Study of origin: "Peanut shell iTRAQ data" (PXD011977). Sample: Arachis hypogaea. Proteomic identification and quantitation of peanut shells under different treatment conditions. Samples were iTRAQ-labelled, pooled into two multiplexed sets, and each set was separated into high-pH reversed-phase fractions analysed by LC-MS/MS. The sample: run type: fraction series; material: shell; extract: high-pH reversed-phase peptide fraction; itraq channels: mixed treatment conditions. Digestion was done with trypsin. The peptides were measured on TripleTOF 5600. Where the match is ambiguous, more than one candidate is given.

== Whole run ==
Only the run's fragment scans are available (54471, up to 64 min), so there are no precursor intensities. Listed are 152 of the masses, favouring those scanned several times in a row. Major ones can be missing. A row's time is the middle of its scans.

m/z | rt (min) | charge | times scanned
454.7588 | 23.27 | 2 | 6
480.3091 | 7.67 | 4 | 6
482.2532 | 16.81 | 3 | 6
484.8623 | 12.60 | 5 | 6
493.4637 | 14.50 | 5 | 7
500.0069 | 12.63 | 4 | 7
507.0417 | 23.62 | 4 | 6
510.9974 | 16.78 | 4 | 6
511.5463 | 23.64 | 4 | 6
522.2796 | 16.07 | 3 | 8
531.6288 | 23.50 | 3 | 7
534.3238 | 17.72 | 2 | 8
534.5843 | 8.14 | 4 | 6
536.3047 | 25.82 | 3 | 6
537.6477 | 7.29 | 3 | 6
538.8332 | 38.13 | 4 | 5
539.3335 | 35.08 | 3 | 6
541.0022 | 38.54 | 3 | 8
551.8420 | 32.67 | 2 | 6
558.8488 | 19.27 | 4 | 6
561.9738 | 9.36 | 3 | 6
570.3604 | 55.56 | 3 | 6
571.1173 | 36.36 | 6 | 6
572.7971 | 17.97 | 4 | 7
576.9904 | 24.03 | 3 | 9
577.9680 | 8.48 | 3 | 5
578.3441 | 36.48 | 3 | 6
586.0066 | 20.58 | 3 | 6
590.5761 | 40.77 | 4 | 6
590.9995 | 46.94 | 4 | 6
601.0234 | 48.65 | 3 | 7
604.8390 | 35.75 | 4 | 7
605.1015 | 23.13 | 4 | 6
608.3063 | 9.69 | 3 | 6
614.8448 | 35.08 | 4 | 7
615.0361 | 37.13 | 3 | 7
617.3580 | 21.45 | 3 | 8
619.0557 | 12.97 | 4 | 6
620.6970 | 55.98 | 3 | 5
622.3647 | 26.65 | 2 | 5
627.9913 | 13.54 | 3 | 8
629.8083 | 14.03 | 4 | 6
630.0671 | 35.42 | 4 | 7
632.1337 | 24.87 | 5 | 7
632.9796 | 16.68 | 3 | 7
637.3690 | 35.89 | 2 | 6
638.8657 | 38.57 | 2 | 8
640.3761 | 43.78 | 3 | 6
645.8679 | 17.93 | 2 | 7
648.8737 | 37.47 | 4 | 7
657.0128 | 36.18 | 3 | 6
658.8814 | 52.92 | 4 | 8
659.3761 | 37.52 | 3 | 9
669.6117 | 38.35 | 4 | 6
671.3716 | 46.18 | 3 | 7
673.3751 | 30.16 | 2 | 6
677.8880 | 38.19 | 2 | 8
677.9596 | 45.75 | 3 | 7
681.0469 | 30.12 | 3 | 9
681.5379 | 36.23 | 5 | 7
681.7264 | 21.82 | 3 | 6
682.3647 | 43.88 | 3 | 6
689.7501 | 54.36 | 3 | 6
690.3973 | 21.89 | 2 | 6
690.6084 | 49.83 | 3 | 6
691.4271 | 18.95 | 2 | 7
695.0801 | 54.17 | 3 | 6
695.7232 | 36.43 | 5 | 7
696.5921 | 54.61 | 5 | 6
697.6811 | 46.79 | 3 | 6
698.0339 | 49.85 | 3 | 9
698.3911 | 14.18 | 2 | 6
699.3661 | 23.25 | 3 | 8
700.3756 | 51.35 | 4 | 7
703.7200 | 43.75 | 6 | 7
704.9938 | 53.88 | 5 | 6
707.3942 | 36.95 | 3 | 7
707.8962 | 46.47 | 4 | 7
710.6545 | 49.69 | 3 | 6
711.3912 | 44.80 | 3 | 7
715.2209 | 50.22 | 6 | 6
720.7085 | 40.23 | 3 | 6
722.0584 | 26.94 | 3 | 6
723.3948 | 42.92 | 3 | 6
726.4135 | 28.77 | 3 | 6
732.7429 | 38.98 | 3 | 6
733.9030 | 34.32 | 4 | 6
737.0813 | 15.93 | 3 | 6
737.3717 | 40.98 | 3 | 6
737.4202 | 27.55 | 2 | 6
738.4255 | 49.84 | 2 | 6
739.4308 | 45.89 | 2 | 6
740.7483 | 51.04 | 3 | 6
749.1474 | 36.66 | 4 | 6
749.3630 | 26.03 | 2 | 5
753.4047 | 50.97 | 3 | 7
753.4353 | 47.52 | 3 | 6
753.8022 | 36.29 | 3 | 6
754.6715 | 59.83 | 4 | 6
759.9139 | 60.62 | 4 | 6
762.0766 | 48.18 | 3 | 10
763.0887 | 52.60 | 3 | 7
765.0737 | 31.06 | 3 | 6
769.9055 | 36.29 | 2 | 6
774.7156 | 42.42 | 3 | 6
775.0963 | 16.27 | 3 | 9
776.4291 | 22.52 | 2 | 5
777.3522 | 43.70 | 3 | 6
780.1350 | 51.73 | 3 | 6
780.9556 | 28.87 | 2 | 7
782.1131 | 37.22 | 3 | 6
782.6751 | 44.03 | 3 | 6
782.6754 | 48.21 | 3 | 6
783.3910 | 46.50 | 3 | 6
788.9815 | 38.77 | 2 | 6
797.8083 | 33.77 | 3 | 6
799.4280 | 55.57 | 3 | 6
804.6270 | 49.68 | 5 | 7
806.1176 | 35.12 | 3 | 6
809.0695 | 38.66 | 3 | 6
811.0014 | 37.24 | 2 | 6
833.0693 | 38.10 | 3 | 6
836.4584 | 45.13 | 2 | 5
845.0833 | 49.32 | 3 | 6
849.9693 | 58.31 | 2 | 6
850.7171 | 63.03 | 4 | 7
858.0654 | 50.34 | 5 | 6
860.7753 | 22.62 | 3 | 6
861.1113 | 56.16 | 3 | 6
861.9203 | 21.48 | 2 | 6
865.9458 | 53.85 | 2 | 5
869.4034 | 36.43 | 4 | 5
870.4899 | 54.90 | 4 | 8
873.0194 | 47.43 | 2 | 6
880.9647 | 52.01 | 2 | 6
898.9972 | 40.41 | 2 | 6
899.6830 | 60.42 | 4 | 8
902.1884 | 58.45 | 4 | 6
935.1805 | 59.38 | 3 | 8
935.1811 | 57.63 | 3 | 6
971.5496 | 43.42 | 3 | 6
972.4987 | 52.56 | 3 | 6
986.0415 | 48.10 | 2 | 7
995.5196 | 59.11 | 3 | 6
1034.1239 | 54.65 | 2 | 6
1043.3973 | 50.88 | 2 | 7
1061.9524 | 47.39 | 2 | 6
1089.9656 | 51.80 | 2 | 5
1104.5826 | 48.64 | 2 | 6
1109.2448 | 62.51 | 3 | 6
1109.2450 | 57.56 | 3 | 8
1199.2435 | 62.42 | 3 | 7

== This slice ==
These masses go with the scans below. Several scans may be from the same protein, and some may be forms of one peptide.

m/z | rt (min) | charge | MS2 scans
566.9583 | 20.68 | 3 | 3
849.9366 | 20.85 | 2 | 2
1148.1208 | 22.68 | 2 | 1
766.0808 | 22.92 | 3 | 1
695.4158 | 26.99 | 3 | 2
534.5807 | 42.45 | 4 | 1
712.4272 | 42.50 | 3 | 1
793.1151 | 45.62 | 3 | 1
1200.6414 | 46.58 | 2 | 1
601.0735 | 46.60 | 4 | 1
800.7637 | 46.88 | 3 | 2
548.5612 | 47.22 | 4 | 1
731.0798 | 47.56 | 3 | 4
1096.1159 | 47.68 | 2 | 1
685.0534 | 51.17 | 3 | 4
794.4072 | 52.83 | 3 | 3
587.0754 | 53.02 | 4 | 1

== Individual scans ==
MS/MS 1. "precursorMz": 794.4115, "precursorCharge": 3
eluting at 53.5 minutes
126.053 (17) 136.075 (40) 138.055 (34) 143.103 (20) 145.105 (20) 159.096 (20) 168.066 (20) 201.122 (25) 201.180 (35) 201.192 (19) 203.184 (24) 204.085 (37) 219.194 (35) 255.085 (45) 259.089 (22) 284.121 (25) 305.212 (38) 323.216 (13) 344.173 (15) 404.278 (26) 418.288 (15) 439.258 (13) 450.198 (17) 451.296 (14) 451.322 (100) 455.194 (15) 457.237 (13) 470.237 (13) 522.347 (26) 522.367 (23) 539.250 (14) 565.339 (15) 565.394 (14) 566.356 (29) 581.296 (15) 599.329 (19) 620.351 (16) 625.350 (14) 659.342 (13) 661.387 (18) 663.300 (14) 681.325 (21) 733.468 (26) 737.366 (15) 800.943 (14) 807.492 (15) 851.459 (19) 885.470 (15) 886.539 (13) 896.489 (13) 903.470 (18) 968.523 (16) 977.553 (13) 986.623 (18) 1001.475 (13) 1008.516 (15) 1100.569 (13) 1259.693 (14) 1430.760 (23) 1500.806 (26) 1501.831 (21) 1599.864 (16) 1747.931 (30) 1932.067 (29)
Candidate: unidentified

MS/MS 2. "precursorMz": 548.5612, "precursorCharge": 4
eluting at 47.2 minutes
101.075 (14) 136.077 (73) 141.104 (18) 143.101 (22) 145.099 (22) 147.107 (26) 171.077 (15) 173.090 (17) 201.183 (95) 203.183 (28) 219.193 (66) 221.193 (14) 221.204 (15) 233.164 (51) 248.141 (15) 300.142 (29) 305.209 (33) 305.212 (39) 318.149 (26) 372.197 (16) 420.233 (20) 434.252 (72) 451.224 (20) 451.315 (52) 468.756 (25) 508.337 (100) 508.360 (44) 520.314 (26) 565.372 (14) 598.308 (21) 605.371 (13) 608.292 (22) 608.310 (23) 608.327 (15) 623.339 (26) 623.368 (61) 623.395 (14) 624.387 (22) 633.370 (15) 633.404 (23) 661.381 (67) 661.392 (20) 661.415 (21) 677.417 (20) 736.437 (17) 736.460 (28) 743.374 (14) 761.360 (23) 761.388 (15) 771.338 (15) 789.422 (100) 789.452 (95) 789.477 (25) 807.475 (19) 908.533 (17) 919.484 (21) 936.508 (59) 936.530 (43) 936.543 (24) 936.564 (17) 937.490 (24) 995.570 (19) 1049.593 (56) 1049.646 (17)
Candidate: [iTRAQ8plex]-ENIQFIFSTALDGK[iTRAQ8plex]
How sure: highly likely, 95%
Protein: CTLH domain-containing protein (Ahy_A02g006296, A0A445E9T9)
Peak identities: 305.212 = intact tag, 434.252 = b1, 451.315 = y1, 508.337 = y2, 623.368 = y3, 661.381 = b3, 736.460 = y4, 789.452 = b4, 789.477 = y5-H2O, 807.475 = y5, 908.533 = y6, 919.484 = b5-NH3, 936.508 = b5, 995.570 = y7, 1049.593 = b6

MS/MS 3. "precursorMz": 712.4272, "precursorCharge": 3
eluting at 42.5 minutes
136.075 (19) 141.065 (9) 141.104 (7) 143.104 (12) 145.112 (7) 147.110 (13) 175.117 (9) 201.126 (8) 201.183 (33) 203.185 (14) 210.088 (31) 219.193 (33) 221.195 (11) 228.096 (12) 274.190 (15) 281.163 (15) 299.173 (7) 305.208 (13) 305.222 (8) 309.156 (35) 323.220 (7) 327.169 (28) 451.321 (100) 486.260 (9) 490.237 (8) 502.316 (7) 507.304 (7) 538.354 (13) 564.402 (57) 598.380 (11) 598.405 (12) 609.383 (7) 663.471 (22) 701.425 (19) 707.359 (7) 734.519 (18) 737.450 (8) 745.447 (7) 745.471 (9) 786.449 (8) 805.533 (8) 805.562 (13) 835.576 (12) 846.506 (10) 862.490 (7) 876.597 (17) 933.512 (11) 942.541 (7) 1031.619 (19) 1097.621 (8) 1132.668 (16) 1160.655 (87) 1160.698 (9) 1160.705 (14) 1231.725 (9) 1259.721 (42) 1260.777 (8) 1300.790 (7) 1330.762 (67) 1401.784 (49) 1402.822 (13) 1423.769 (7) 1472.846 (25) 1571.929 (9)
Candidate: [iTRAQ8plex]-IRDITQEVAAAVIK[iTRAQ8plex]
How sure: highly likely, 90%
Protein: Malic enzyme (Ahy_A02g010012, A0A445EIS2)
Peak identities: 274.190 = y2-NH3++, 451.321 = y1, 507.304 = b6-H2O++, 564.402 = y2, 663.471 = y3, 734.519 = y4, 786.449 = b12++, 805.533 = y5, 876.597 = y6, 1031.619 = b6, 1132.668 = a7, 1160.655 = b7, 1231.725 = a8, 1259.721 = b8, 1330.762 = b9, 1401.784 = b10, 1472.846 = b11, 1571.929 = b12

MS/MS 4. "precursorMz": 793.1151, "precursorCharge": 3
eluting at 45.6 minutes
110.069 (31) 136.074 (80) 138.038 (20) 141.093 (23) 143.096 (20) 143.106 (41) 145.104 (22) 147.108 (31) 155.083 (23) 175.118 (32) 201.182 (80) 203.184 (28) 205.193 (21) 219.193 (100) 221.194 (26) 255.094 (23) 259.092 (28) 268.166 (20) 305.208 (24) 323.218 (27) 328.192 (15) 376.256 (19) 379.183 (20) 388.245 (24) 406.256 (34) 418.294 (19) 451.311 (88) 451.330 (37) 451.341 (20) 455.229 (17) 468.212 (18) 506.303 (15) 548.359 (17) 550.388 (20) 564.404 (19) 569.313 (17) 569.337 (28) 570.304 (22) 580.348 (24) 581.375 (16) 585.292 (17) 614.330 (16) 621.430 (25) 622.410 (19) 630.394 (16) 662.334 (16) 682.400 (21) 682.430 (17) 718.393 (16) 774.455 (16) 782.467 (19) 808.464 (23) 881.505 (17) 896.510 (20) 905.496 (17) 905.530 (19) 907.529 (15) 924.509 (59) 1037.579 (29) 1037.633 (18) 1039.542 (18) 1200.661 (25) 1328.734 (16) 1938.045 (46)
Candidate: [iTRAQ8plex]-TYLQNLYQQLDLEK[iTRAQ8plex]
How sure: almost certain, 99%
Protein: Uncharacterized protein (Ahy_A05g024969, A0A445D806)
Peak identities: 136.074 = imm Y, 305.208 = intact tag, 406.256 = b1, 451.311 = y1, 569.313 = b2, 580.348 = y2, 682.400 = b3, 718.393 = y9-H2O++, 808.464 = y4, 896.510 = y12-NH3++, 924.509 = b5, 1037.579 = b6, 1200.661 = b7, 1328.734 = b8

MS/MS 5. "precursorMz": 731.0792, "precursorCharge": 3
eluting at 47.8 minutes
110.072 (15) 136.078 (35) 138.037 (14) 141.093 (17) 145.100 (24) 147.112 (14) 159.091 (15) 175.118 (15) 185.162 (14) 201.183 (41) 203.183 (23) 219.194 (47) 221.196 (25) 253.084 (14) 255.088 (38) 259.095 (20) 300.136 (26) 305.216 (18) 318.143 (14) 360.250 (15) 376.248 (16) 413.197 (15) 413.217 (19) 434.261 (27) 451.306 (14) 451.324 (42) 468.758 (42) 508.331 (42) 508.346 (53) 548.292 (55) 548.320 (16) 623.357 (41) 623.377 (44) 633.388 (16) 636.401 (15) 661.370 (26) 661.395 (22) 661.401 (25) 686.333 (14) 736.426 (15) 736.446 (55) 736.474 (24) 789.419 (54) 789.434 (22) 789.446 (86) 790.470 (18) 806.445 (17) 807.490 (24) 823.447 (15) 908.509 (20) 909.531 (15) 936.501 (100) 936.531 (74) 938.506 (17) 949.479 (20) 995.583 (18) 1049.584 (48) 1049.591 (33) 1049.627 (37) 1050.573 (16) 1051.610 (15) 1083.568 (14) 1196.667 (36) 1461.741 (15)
The same neutral mass as scan 2, at another charge. Recurring here: that scan's b5, b6, y1, y2, y3, y4, y5 and y7.
Candidate: [iTRAQ8plex]-ENIQFIFSTALDGK[iTRAQ8plex]
How sure: highly likely, 95%
Protein: CTLH domain-containing protein (Ahy_A02g006296, A0A445E9T9)
Peak identities: 434.261 = b1, 451.324 = y1, 508.346 = y2, 548.292 = b2, 623.357 = y3, 633.388 = a3, 661.370 = b3, 736.446 = y4, 789.446 = b4, 790.470 = y5-NH3, 807.490 = y5, 936.501 = b5, 995.583 = y7, 1049.591 = b6, 1196.667 = b7

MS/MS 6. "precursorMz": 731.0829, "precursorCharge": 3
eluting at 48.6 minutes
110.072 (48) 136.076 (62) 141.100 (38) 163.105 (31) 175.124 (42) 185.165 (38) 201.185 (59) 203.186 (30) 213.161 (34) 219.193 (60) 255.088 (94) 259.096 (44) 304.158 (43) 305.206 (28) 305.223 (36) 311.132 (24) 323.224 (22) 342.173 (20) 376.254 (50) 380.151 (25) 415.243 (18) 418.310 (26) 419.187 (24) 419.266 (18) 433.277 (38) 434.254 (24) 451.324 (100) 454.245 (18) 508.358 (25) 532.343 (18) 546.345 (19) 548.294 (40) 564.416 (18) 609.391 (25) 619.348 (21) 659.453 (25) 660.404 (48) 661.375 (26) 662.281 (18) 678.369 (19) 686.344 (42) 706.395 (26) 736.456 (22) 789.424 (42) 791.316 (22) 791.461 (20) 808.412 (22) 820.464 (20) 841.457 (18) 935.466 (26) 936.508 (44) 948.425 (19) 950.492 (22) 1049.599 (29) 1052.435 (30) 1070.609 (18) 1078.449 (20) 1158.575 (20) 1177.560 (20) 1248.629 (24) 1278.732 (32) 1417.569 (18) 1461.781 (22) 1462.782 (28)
The same precursor as scan 5. Recurring here: that scan's b1, b2, b3, b5, b6, y1 and y4.
Candidate: [iTRAQ8plex]-ENIQFIFSTALDGK[iTRAQ8plex]
How sure: highly likely, 95%
Protein: CTLH domain-containing protein (Ahy_A02g006296, A0A445E9T9)
Peak identities: 434.254 = b1, 451.324 = y1, 548.294 = b2, 619.348 = y9-H2O++, 661.375 = b3, 736.456 = y4, 936.508 = b5, 1049.599 = b6

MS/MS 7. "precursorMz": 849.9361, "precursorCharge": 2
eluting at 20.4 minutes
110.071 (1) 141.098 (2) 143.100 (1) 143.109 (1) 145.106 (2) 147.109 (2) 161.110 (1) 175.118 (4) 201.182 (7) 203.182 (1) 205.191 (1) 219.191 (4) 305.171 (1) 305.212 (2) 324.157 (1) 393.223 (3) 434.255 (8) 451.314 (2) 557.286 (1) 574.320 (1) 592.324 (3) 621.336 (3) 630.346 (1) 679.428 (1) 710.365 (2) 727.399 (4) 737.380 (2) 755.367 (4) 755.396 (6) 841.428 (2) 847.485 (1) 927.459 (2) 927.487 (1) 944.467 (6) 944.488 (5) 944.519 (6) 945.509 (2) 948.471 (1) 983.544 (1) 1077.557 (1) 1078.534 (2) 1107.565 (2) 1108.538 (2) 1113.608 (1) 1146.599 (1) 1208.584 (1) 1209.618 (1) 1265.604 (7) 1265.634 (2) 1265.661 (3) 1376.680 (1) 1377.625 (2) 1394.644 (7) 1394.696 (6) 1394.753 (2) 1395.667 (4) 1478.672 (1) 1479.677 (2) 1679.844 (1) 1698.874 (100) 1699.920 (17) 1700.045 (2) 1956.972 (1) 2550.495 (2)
Candidate: [iTRAQ8plex]-EGTYPPEVEAFR
How sure: almost certain, 99%
Protein: NAD(P)H dehydrogenase (quinone) (Ahy_A05g022130, A0A445CZQ9)
Peak identities: 175.118 = y1, 305.212 = intact tag, 393.223 = y3, 434.255 = b1, 574.320 = b3-H2O, 592.324 = b3, 621.336 = y5, 737.380 = b4-H2O, 755.396 = b4, 841.428 = precursor-NH3++, 927.459 = y8-NH3, 944.488 = y8, 1078.534 = b7, 1107.565 = y9, 1208.584 = y10, 1265.604 = y11

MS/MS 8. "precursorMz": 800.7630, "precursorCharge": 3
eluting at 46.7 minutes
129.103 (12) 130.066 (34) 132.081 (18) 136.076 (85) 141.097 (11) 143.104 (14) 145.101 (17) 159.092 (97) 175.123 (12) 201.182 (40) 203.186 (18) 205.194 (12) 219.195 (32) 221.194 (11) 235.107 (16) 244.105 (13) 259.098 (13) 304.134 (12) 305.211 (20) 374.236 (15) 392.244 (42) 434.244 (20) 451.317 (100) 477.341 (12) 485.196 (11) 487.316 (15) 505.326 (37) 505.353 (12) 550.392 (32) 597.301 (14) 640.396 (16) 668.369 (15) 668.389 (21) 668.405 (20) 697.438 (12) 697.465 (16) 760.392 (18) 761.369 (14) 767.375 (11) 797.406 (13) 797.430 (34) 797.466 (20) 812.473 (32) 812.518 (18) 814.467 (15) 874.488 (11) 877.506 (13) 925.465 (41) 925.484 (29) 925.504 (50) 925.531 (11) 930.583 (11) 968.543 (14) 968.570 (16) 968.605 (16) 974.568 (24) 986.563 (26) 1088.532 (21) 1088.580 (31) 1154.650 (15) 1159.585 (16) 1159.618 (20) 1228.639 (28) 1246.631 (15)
Candidate: [iTRAQ8plex]-SLYEQYASWGVDFVK[iTRAQ8plex]
How sure: almost certain, 99%
Protein: Alpha-galactosidase (Ahy_B10g101837, A0A444X0K5)
Peak identities: 136.076 = imm Y, 159.092 = imm W, 235.107 = internal YA, 244.105 = internal WG, 305.211 = intact tag, 392.244 = b1, 451.317 = y1, 477.341 = a2, 487.316 = b2-H2O, 505.326 = b2, 550.392 = y2, 640.396 = a3, 668.389 = b3, 697.465 = y3, 797.430 = b4, 812.473 = y4, 925.484 = b5, 968.570 = y6, 1154.650 = y7, 1159.585 = b7, 1246.631 = b8

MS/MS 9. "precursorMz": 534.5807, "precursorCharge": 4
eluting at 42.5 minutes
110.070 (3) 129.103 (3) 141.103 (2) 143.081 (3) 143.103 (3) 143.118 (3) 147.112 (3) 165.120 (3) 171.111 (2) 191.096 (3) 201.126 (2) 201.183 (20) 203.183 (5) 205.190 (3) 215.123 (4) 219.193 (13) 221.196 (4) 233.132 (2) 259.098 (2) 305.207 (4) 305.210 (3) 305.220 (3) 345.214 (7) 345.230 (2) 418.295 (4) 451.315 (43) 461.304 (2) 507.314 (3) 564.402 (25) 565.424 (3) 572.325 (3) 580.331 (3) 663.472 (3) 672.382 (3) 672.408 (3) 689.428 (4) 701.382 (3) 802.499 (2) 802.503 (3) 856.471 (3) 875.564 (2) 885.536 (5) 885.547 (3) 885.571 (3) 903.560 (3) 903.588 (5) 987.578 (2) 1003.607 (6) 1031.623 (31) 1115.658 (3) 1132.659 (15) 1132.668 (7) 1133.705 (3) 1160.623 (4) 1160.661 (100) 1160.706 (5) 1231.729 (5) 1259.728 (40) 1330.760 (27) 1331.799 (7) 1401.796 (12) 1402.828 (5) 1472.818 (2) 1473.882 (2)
The same neutral mass as scan 3, in a different charge state and at about the same time. Shared peaks include scan 3's b7, b8, b9, b10, b11, y1, y2 and y3.
Candidate: [iTRAQ8plex]-IRDITQEVAAAVIK[iTRAQ8plex]
How sure: almost certain, 99%
Protein: Malic enzyme (Ahy_A02g010012, A0A445EIS2)
Peak identities: 143.081 = internal AA, 143.118 = internal VA-CO, 171.111 = internal VA, 305.210 = intact tag, 345.214 = b3++, 418.295 = b1, 451.315 = y1, 507.314 = b6-H2O++, 564.402 = y2, 572.325 = b7-NH3++, 663.472 = y3, 672.408 = b3-NH3, 689.428 = b3, 802.503 = b4, 875.564 = a5, 885.547 = b5-H2O, 903.560 = b5, 1031.623 = b6, 1132.659 = a7, 1160.661 = b7, 1231.729 = a8, 1259.728 = b8, 1330.760 = b9, 1401.796 = b10, 1472.818 = b11

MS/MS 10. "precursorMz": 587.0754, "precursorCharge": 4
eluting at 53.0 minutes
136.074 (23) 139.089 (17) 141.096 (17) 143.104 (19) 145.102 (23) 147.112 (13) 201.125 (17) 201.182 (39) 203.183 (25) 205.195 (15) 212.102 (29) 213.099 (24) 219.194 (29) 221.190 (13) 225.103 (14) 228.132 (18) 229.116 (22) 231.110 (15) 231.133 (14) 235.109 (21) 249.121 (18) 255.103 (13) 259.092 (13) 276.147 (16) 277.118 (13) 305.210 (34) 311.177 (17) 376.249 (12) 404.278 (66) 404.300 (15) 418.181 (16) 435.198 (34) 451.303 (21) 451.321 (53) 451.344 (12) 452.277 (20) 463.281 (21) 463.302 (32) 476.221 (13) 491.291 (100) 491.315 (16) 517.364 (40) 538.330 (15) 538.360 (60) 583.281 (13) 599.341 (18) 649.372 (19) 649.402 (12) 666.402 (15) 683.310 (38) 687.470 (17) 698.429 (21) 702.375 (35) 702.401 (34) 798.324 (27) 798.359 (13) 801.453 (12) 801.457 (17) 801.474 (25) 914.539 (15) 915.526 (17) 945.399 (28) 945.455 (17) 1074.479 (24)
Candidate: [iTRAQ8plex]-WPNVIVQFEDFQSK[iTRAQ8plex]
How sure: almost certain, 99%
Protein: Malic enzyme (Ahy_A02g010012, A0A445EIS2)
Peak identities: 305.210 = intact tag, 451.321 = y1, 463.302 = a1, 491.291 = b1, 538.360 = y2, 649.372 = y3-NH3, 666.402 = y3, 702.375 = b3, 801.457 = b4, 914.539 = b5

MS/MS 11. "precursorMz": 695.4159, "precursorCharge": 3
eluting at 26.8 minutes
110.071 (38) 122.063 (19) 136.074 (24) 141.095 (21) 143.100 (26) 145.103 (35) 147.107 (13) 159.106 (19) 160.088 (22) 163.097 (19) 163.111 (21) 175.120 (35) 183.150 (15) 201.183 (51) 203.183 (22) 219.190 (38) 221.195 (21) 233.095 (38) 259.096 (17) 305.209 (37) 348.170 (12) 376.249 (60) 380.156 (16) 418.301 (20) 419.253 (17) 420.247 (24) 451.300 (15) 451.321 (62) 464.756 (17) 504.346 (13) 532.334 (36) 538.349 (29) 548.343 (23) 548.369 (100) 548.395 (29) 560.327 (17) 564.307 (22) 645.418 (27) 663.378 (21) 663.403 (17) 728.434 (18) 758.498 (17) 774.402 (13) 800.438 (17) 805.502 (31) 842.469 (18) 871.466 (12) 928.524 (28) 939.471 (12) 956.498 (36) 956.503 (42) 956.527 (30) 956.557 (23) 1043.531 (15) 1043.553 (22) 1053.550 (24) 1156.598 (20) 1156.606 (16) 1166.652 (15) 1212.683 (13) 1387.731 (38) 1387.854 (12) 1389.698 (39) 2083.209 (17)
Candidate: [iTRAQ8plex]-APSPANNPLLGSLPK[iTRAQ8plex]
How sure: almost certain, 99%
Protein: CTLH domain-containing protein (Ahy_A02g006296, A0A445E9T9)
Peak identities: 376.249 = b1, 451.321 = y1, 532.334 = a3, 548.369 = y2, 560.327 = b3, 728.434 = b5, 805.502 = y5, 842.469 = b6, 939.471 = b7-NH3, 956.503 = b7, 1053.550 = b8, 1166.652 = b9

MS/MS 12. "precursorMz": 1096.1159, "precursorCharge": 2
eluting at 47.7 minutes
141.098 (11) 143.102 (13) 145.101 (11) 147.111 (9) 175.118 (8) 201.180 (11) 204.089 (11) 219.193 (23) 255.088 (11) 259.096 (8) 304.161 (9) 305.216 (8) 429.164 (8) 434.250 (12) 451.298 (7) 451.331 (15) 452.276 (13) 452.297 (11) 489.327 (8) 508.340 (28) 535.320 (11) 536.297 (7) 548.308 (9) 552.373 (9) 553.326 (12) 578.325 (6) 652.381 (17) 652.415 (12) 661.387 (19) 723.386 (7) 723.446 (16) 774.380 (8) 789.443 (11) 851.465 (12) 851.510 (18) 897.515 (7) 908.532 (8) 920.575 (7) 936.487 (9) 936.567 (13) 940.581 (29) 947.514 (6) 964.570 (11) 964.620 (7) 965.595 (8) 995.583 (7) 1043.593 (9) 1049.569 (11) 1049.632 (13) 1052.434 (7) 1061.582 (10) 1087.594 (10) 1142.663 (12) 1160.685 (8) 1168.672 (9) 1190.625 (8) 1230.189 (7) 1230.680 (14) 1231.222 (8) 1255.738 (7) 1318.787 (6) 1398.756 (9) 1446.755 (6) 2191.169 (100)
Same neutral mass as scan 5, in a different charge state and at about the same time. Recurring here: scan 5's b1, b4, y2 and y7.
Candidate: [iTRAQ8plex]-ENIQFIFSTALDGK[iTRAQ8plex]
How sure: highly likely, 85%
Alternative assignments: anything else (less likely, 15%)
Protein: CTLH domain-containing protein (Ahy_A02g006296, A0A445E9T9)
Peak identities: 305.216 = intact tag, 434.250 = b1, 508.340 = y2, 548.308 = b2, 661.387 = b3, 789.443 = b4, 908.532 = y6, 995.583 = y7, 1087.594 = precursor-NH3++, 1142.663 = y8, 1255.738 = y9

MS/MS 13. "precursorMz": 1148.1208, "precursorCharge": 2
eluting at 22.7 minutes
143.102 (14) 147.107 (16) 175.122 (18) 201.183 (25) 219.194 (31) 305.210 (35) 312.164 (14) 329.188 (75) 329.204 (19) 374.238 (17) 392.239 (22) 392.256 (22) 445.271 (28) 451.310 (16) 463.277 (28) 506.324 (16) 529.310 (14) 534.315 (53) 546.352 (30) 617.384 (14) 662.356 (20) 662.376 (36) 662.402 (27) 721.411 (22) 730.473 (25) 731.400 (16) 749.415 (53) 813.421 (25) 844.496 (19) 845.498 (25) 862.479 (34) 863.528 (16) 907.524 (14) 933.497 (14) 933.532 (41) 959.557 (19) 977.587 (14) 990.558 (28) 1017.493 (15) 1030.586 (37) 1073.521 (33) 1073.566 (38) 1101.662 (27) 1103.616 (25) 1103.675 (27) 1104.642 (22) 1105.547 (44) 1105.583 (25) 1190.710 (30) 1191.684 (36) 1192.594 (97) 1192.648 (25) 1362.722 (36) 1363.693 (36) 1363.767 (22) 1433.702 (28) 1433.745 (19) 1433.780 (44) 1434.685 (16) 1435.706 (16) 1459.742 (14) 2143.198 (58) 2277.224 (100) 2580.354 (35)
Candidate: [iTRAQ8plex]-SAAQSIAGISPTYSQSLPGR
How sure: almost certain, 99%
Protein: Non-specific lipid-transfer protein (Ahy_B02g061483, A0A445AL69)
Peak identities: 175.122 = y1, 305.210 = intact tag, 312.164 = y3-NH3, 329.188 = y3, 392.239 = b1, 445.271 = b2-H2O, 463.277 = b2, 506.324 = a3, 529.310 = y5, 534.315 = b3, 662.376 = b4, 721.411 = a5, 731.400 = b5-H2O, 749.415 = b5, 844.496 = b6-H2O, 862.479 = b6, 933.532 = b7, 990.558 = b8, 1103.616 = b9, 1105.547 = y10, 1192.594 = y11, 1362.722 = y13, 1433.745 = y14

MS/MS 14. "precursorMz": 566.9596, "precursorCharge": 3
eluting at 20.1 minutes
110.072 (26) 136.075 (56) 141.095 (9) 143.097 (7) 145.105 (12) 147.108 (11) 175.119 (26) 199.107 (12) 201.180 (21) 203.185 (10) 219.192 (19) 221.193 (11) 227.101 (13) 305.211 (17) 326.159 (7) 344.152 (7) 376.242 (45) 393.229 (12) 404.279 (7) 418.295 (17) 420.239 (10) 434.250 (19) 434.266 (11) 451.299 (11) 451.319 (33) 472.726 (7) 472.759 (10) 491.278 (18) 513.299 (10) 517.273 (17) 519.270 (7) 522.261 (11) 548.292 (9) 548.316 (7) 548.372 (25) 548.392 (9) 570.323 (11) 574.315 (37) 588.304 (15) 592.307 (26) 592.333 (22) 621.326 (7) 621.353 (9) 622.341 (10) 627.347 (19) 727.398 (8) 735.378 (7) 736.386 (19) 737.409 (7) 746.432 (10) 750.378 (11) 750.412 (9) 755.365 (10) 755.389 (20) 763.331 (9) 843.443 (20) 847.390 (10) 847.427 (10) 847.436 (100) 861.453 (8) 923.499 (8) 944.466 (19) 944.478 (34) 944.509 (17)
Same neutral mass as scan 7, in a different charge state and at about the same time. Shared peaks include that scan's b1, b3, b4, y1, y3, y5 and y8.
Candidate: [iTRAQ8plex]-EGTYPPEVEAFR
How sure: almost certain, 99%
Protein: NAD(P)H dehydrogenase (quinone) (Ahy_A05g022130, A0A445CZQ9)
Peak identities: 136.075 = imm Y, 175.119 = y1, 305.211 = intact tag, 393.229 = y3, 434.250 = b1, 491.278 = b2, 522.261 = y4, 574.315 = b3-H2O, 592.333 = b3, 621.326 = y5, 727.398 = a4, 750.378 = y6, 755.389 = b4, 847.427 = y7, 944.478 = y8

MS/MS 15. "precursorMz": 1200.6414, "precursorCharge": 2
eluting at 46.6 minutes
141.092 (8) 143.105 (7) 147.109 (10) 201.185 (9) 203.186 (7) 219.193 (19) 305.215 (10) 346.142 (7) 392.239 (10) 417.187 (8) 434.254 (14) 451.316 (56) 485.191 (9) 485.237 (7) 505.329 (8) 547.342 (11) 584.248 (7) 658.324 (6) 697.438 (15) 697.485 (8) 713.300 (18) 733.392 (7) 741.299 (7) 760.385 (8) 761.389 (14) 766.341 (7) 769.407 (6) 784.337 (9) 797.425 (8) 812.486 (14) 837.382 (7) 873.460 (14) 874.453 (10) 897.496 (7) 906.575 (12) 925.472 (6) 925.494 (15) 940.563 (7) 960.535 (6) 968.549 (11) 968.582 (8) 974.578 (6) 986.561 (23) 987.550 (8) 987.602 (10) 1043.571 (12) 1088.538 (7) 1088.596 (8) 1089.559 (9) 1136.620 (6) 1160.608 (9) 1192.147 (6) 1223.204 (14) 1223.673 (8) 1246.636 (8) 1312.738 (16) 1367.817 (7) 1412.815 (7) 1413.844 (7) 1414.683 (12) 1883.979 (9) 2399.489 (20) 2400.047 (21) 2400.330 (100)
Same neutral mass as scan 8, at another charge and at about the same time. The peaks in common include that scan's b1, b2, b4, b5, b8, y1, y4 and y6.
Candidate: [iTRAQ8plex]-SLYEQYASWGVDFVK[iTRAQ8plex]
How sure: almost certain, 99%
Protein: Alpha-galactosidase (Ahy_B10g101837, A0A444X0K5)
Peak identities: 305.215 = intact tag, 392.239 = b1, 451.316 = y1, 505.329 = b2, 797.425 = b4, 812.486 = y4, 897.496 = a5, 925.494 = b5, 968.582 = y6, 1088.538 = b6, 1136.620 = y7-H2O, 1192.147 = precursor-NH3++, 1223.673 = y8-H2O, 1246.636 = b8, 1312.738 = y9, 1414.683 = b9-H2O

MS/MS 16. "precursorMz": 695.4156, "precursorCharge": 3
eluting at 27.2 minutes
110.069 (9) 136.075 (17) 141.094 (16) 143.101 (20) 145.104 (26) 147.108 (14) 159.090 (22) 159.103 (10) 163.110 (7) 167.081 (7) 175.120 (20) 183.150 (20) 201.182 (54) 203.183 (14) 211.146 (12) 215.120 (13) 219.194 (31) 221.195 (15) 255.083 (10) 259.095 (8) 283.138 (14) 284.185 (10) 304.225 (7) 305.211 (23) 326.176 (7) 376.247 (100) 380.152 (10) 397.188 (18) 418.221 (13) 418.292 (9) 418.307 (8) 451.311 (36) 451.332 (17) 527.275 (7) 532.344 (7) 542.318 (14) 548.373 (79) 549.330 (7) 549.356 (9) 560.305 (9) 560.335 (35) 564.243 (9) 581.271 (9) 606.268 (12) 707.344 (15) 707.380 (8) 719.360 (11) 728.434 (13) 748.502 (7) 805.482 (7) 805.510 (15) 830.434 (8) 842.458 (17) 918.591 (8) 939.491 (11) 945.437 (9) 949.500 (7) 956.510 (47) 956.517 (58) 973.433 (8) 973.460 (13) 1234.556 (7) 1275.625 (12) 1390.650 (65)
Same precursor as scan 11 and at about the same time. Shared peaks include that scan's b1, b3, b5, b6, b7, y1, y2 and y5.
Candidate: [iTRAQ8plex]-APSPANNPLLGSLPK[iTRAQ8plex]
How sure: almost certain, 99%
Protein: CTLH domain-containing protein (Ahy_A02g006296, A0A445E9T9)
Peak identities: 283.138 = internal PAN, 305.211 = intact tag, 376.247 = b1, 451.311 = y1, 532.344 = a3, 542.318 = b3-H2O, 548.373 = y2, 560.335 = b3, 581.271 = internal PSPANN, 728.434 = b5, 748.502 = y4, 805.510 = y5, 842.458 = b6, 918.591 = y6, 939.491 = b7-NH3, 956.510 = b7

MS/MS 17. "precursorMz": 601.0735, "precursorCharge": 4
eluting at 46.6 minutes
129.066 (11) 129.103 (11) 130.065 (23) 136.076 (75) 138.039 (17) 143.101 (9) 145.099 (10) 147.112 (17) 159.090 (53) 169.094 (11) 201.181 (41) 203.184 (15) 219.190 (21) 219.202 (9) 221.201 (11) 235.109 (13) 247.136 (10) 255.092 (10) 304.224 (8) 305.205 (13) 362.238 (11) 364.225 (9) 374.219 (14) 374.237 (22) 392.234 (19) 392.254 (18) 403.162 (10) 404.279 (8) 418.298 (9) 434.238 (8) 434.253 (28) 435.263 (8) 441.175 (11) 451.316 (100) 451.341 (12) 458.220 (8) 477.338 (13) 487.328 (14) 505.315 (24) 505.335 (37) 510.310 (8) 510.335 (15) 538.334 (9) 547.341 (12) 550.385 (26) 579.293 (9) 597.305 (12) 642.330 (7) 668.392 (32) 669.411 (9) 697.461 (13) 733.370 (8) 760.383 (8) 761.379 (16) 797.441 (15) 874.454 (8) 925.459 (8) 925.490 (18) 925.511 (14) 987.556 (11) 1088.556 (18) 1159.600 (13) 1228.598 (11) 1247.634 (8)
Candidate: [iTRAQ8plex]-SLYEQYASWGVDFVK[iTRAQ8plex] picked at isotope +1
How sure: almost certain, 99%
Protein: Alpha-galactosidase (Ahy_B10g101837, A0A444X0K5)
Peak identities: 136.076 = imm Y, 159.090 = imm W, 235.109 = internal YA, 451.316 = y1, 477.338 = a2, 487.328 = b2-H2O, 505.335 = b2, 550.385 = y2, 668.392 = b3, 697.461 = y3, 797.441 = b4, 925.490 = b5, 1088.556 = b6, 1159.600 = b7, 1228.598 = b8-H2O

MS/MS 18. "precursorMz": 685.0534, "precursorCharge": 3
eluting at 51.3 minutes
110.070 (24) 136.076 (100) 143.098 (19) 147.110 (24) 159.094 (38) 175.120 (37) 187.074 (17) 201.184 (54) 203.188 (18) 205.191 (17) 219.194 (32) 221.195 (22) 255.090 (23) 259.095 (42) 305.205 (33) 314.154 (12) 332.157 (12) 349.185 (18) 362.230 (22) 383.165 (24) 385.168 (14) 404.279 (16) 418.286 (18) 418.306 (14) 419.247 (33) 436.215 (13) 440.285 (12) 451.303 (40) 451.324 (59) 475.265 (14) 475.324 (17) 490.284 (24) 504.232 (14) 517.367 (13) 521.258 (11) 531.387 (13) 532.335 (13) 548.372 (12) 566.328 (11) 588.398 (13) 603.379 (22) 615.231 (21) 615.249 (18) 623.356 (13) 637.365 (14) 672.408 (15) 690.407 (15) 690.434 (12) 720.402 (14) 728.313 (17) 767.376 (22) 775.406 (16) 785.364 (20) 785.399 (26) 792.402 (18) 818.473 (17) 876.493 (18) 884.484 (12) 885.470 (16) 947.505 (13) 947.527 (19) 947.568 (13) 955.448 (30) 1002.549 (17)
Candidate: [iTRAQ8plex]-NALSWALENLADK[iTRAQ8plex]
How sure: almost certain, 99%
Protein: UspA domain-containing protein (Ahy_A02g006994, A0A445AJS0)
Peak identities: 159.094 = imm W, 419.247 = b1, 451.324 = y1, 490.284 = b2, 603.379 = b3, 672.408 = b4-H2O, 690.407 = b4, 876.493 = b5, 947.527 = b6

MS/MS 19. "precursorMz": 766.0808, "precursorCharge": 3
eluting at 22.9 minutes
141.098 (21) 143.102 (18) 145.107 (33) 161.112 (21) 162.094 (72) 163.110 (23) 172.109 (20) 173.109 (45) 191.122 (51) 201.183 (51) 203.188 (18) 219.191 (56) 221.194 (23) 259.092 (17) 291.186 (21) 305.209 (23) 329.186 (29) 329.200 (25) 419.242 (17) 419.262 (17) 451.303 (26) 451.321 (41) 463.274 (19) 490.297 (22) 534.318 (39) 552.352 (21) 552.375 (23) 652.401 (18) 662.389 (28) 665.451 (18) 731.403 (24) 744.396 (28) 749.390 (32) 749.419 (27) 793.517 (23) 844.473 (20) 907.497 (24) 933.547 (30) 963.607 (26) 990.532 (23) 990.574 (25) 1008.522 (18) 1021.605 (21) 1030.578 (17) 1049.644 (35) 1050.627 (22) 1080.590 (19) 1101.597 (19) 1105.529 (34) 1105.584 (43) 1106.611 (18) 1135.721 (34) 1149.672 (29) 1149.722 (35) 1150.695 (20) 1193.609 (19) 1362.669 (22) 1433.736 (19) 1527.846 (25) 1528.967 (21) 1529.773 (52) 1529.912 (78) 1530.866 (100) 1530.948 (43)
Candidate: [iTRAQ8plex]-SAAQSIAGISPTYSQSLPGR picked at isotope +1
How sure: almost certain, 99%
Protein: Non-specific lipid-transfer protein (Ahy_B02g061483, A0A445AL69)
Peak identities: 329.186 = y6++, 463.274 = b2, 534.318 = b3, 662.389 = b4, 731.403 = b5-H2O, 744.396 = y7, 749.419 = b5, 844.473 = b6-H2O, 933.547 = b7, 990.532 = b8, 1008.522 = y9, 1105.584 = y10, 1433.736 = y14, 1529.773 = y15-NH3

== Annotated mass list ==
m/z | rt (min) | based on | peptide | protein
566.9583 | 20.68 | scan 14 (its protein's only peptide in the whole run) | [iTRAQ8plex]-EGTYPPEVEAFR | NAD(P)H dehydrogenase (quinone) (A0A445CZQ9) (rests on one peptide)
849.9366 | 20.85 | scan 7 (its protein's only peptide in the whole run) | [iTRAQ8plex]-EGTYPPEVEAFR | NAD(P)H dehydrogenase (quinone) (A0A445CZQ9) (rests on one peptide)
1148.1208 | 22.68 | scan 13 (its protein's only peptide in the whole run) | [iTRAQ8plex]-SAAQSIAGISPTYSQSLPGR | Non-specific lipid-transfer protein (A0A445AL69) (rests on one peptide)
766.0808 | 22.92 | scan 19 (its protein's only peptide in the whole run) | [iTRAQ8plex]-SAAQSIAGISPTYSQSLPGR picked at isotope +1 | Non-specific lipid-transfer protein (A0A445AL69) (rests on one peptide)
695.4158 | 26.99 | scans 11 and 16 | [iTRAQ8plex]-APSPANNPLLGSLPK[iTRAQ8plex] | CTLH domain-containing protein (A0A445E9T9)
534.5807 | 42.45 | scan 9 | [iTRAQ8plex]-IRDITQEVAAAVIK[iTRAQ8plex] | Malic enzyme (A0A445EIS2)
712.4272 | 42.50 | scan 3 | [iTRAQ8plex]-IRDITQEVAAAVIK[iTRAQ8plex] | Malic enzyme (A0A445EIS2)
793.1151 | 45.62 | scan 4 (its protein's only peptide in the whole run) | [iTRAQ8plex]-TYLQNLYQQLDLEK[iTRAQ8plex] | Uncharacterized protein (A0A445D806) (rests on one peptide)
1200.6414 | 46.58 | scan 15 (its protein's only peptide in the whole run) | [iTRAQ8plex]-SLYEQYASWGVDFVK[iTRAQ8plex] | Alpha-galactosidase (A0A444X0K5) (rests on one peptide)
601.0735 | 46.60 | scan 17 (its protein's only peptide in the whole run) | [iTRAQ8plex]-SLYEQYASWGVDFVK[iTRAQ8plex] picked at isotope +1 | Alpha-galactosidase (A0A444X0K5) (rests on one peptide)
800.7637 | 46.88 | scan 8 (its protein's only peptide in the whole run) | [iTRAQ8plex]-SLYEQYASWGVDFVK[iTRAQ8plex] | Alpha-galactosidase (A0A444X0K5) (rests on one peptide)
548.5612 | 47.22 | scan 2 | [iTRAQ8plex]-ENIQFIFSTALDGK[iTRAQ8plex] | CTLH domain-containing protein (A0A445E9T9)
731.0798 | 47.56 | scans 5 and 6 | [iTRAQ8plex]-ENIQFIFSTALDGK[iTRAQ8plex] | CTLH domain-containing protein (A0A445E9T9)
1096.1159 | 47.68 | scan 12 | [iTRAQ8plex]-ENIQFIFSTALDGK[iTRAQ8plex] | CTLH domain-containing protein (A0A445E9T9)
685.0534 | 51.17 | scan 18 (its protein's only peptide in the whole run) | [iTRAQ8plex]-NALSWALENLADK[iTRAQ8plex] | UspA domain-containing protein (A0A445AJS0) (rests on one peptide)
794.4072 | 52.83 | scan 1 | unlabelled | -
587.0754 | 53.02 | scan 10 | [iTRAQ8plex]-WPNVIVQFEDFQSK[iTRAQ8plex] | Malic enzyme (A0A445EIS2)

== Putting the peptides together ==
- Scans 2, 5, 6, 11, 12 and 16: 2 peptides of CTLH domain-containing protein (Ahy_A02g006296, A0A445E9T9). These scans cover residues 326-340 and 637-650 of its 1252 residues.
- Scans 3, 9 and 10: 2 peptides of Malic enzyme (Ahy_A02g010012, A0A445EIS2). These scans cover residues 276-289 and 561-574 of its 622 residues.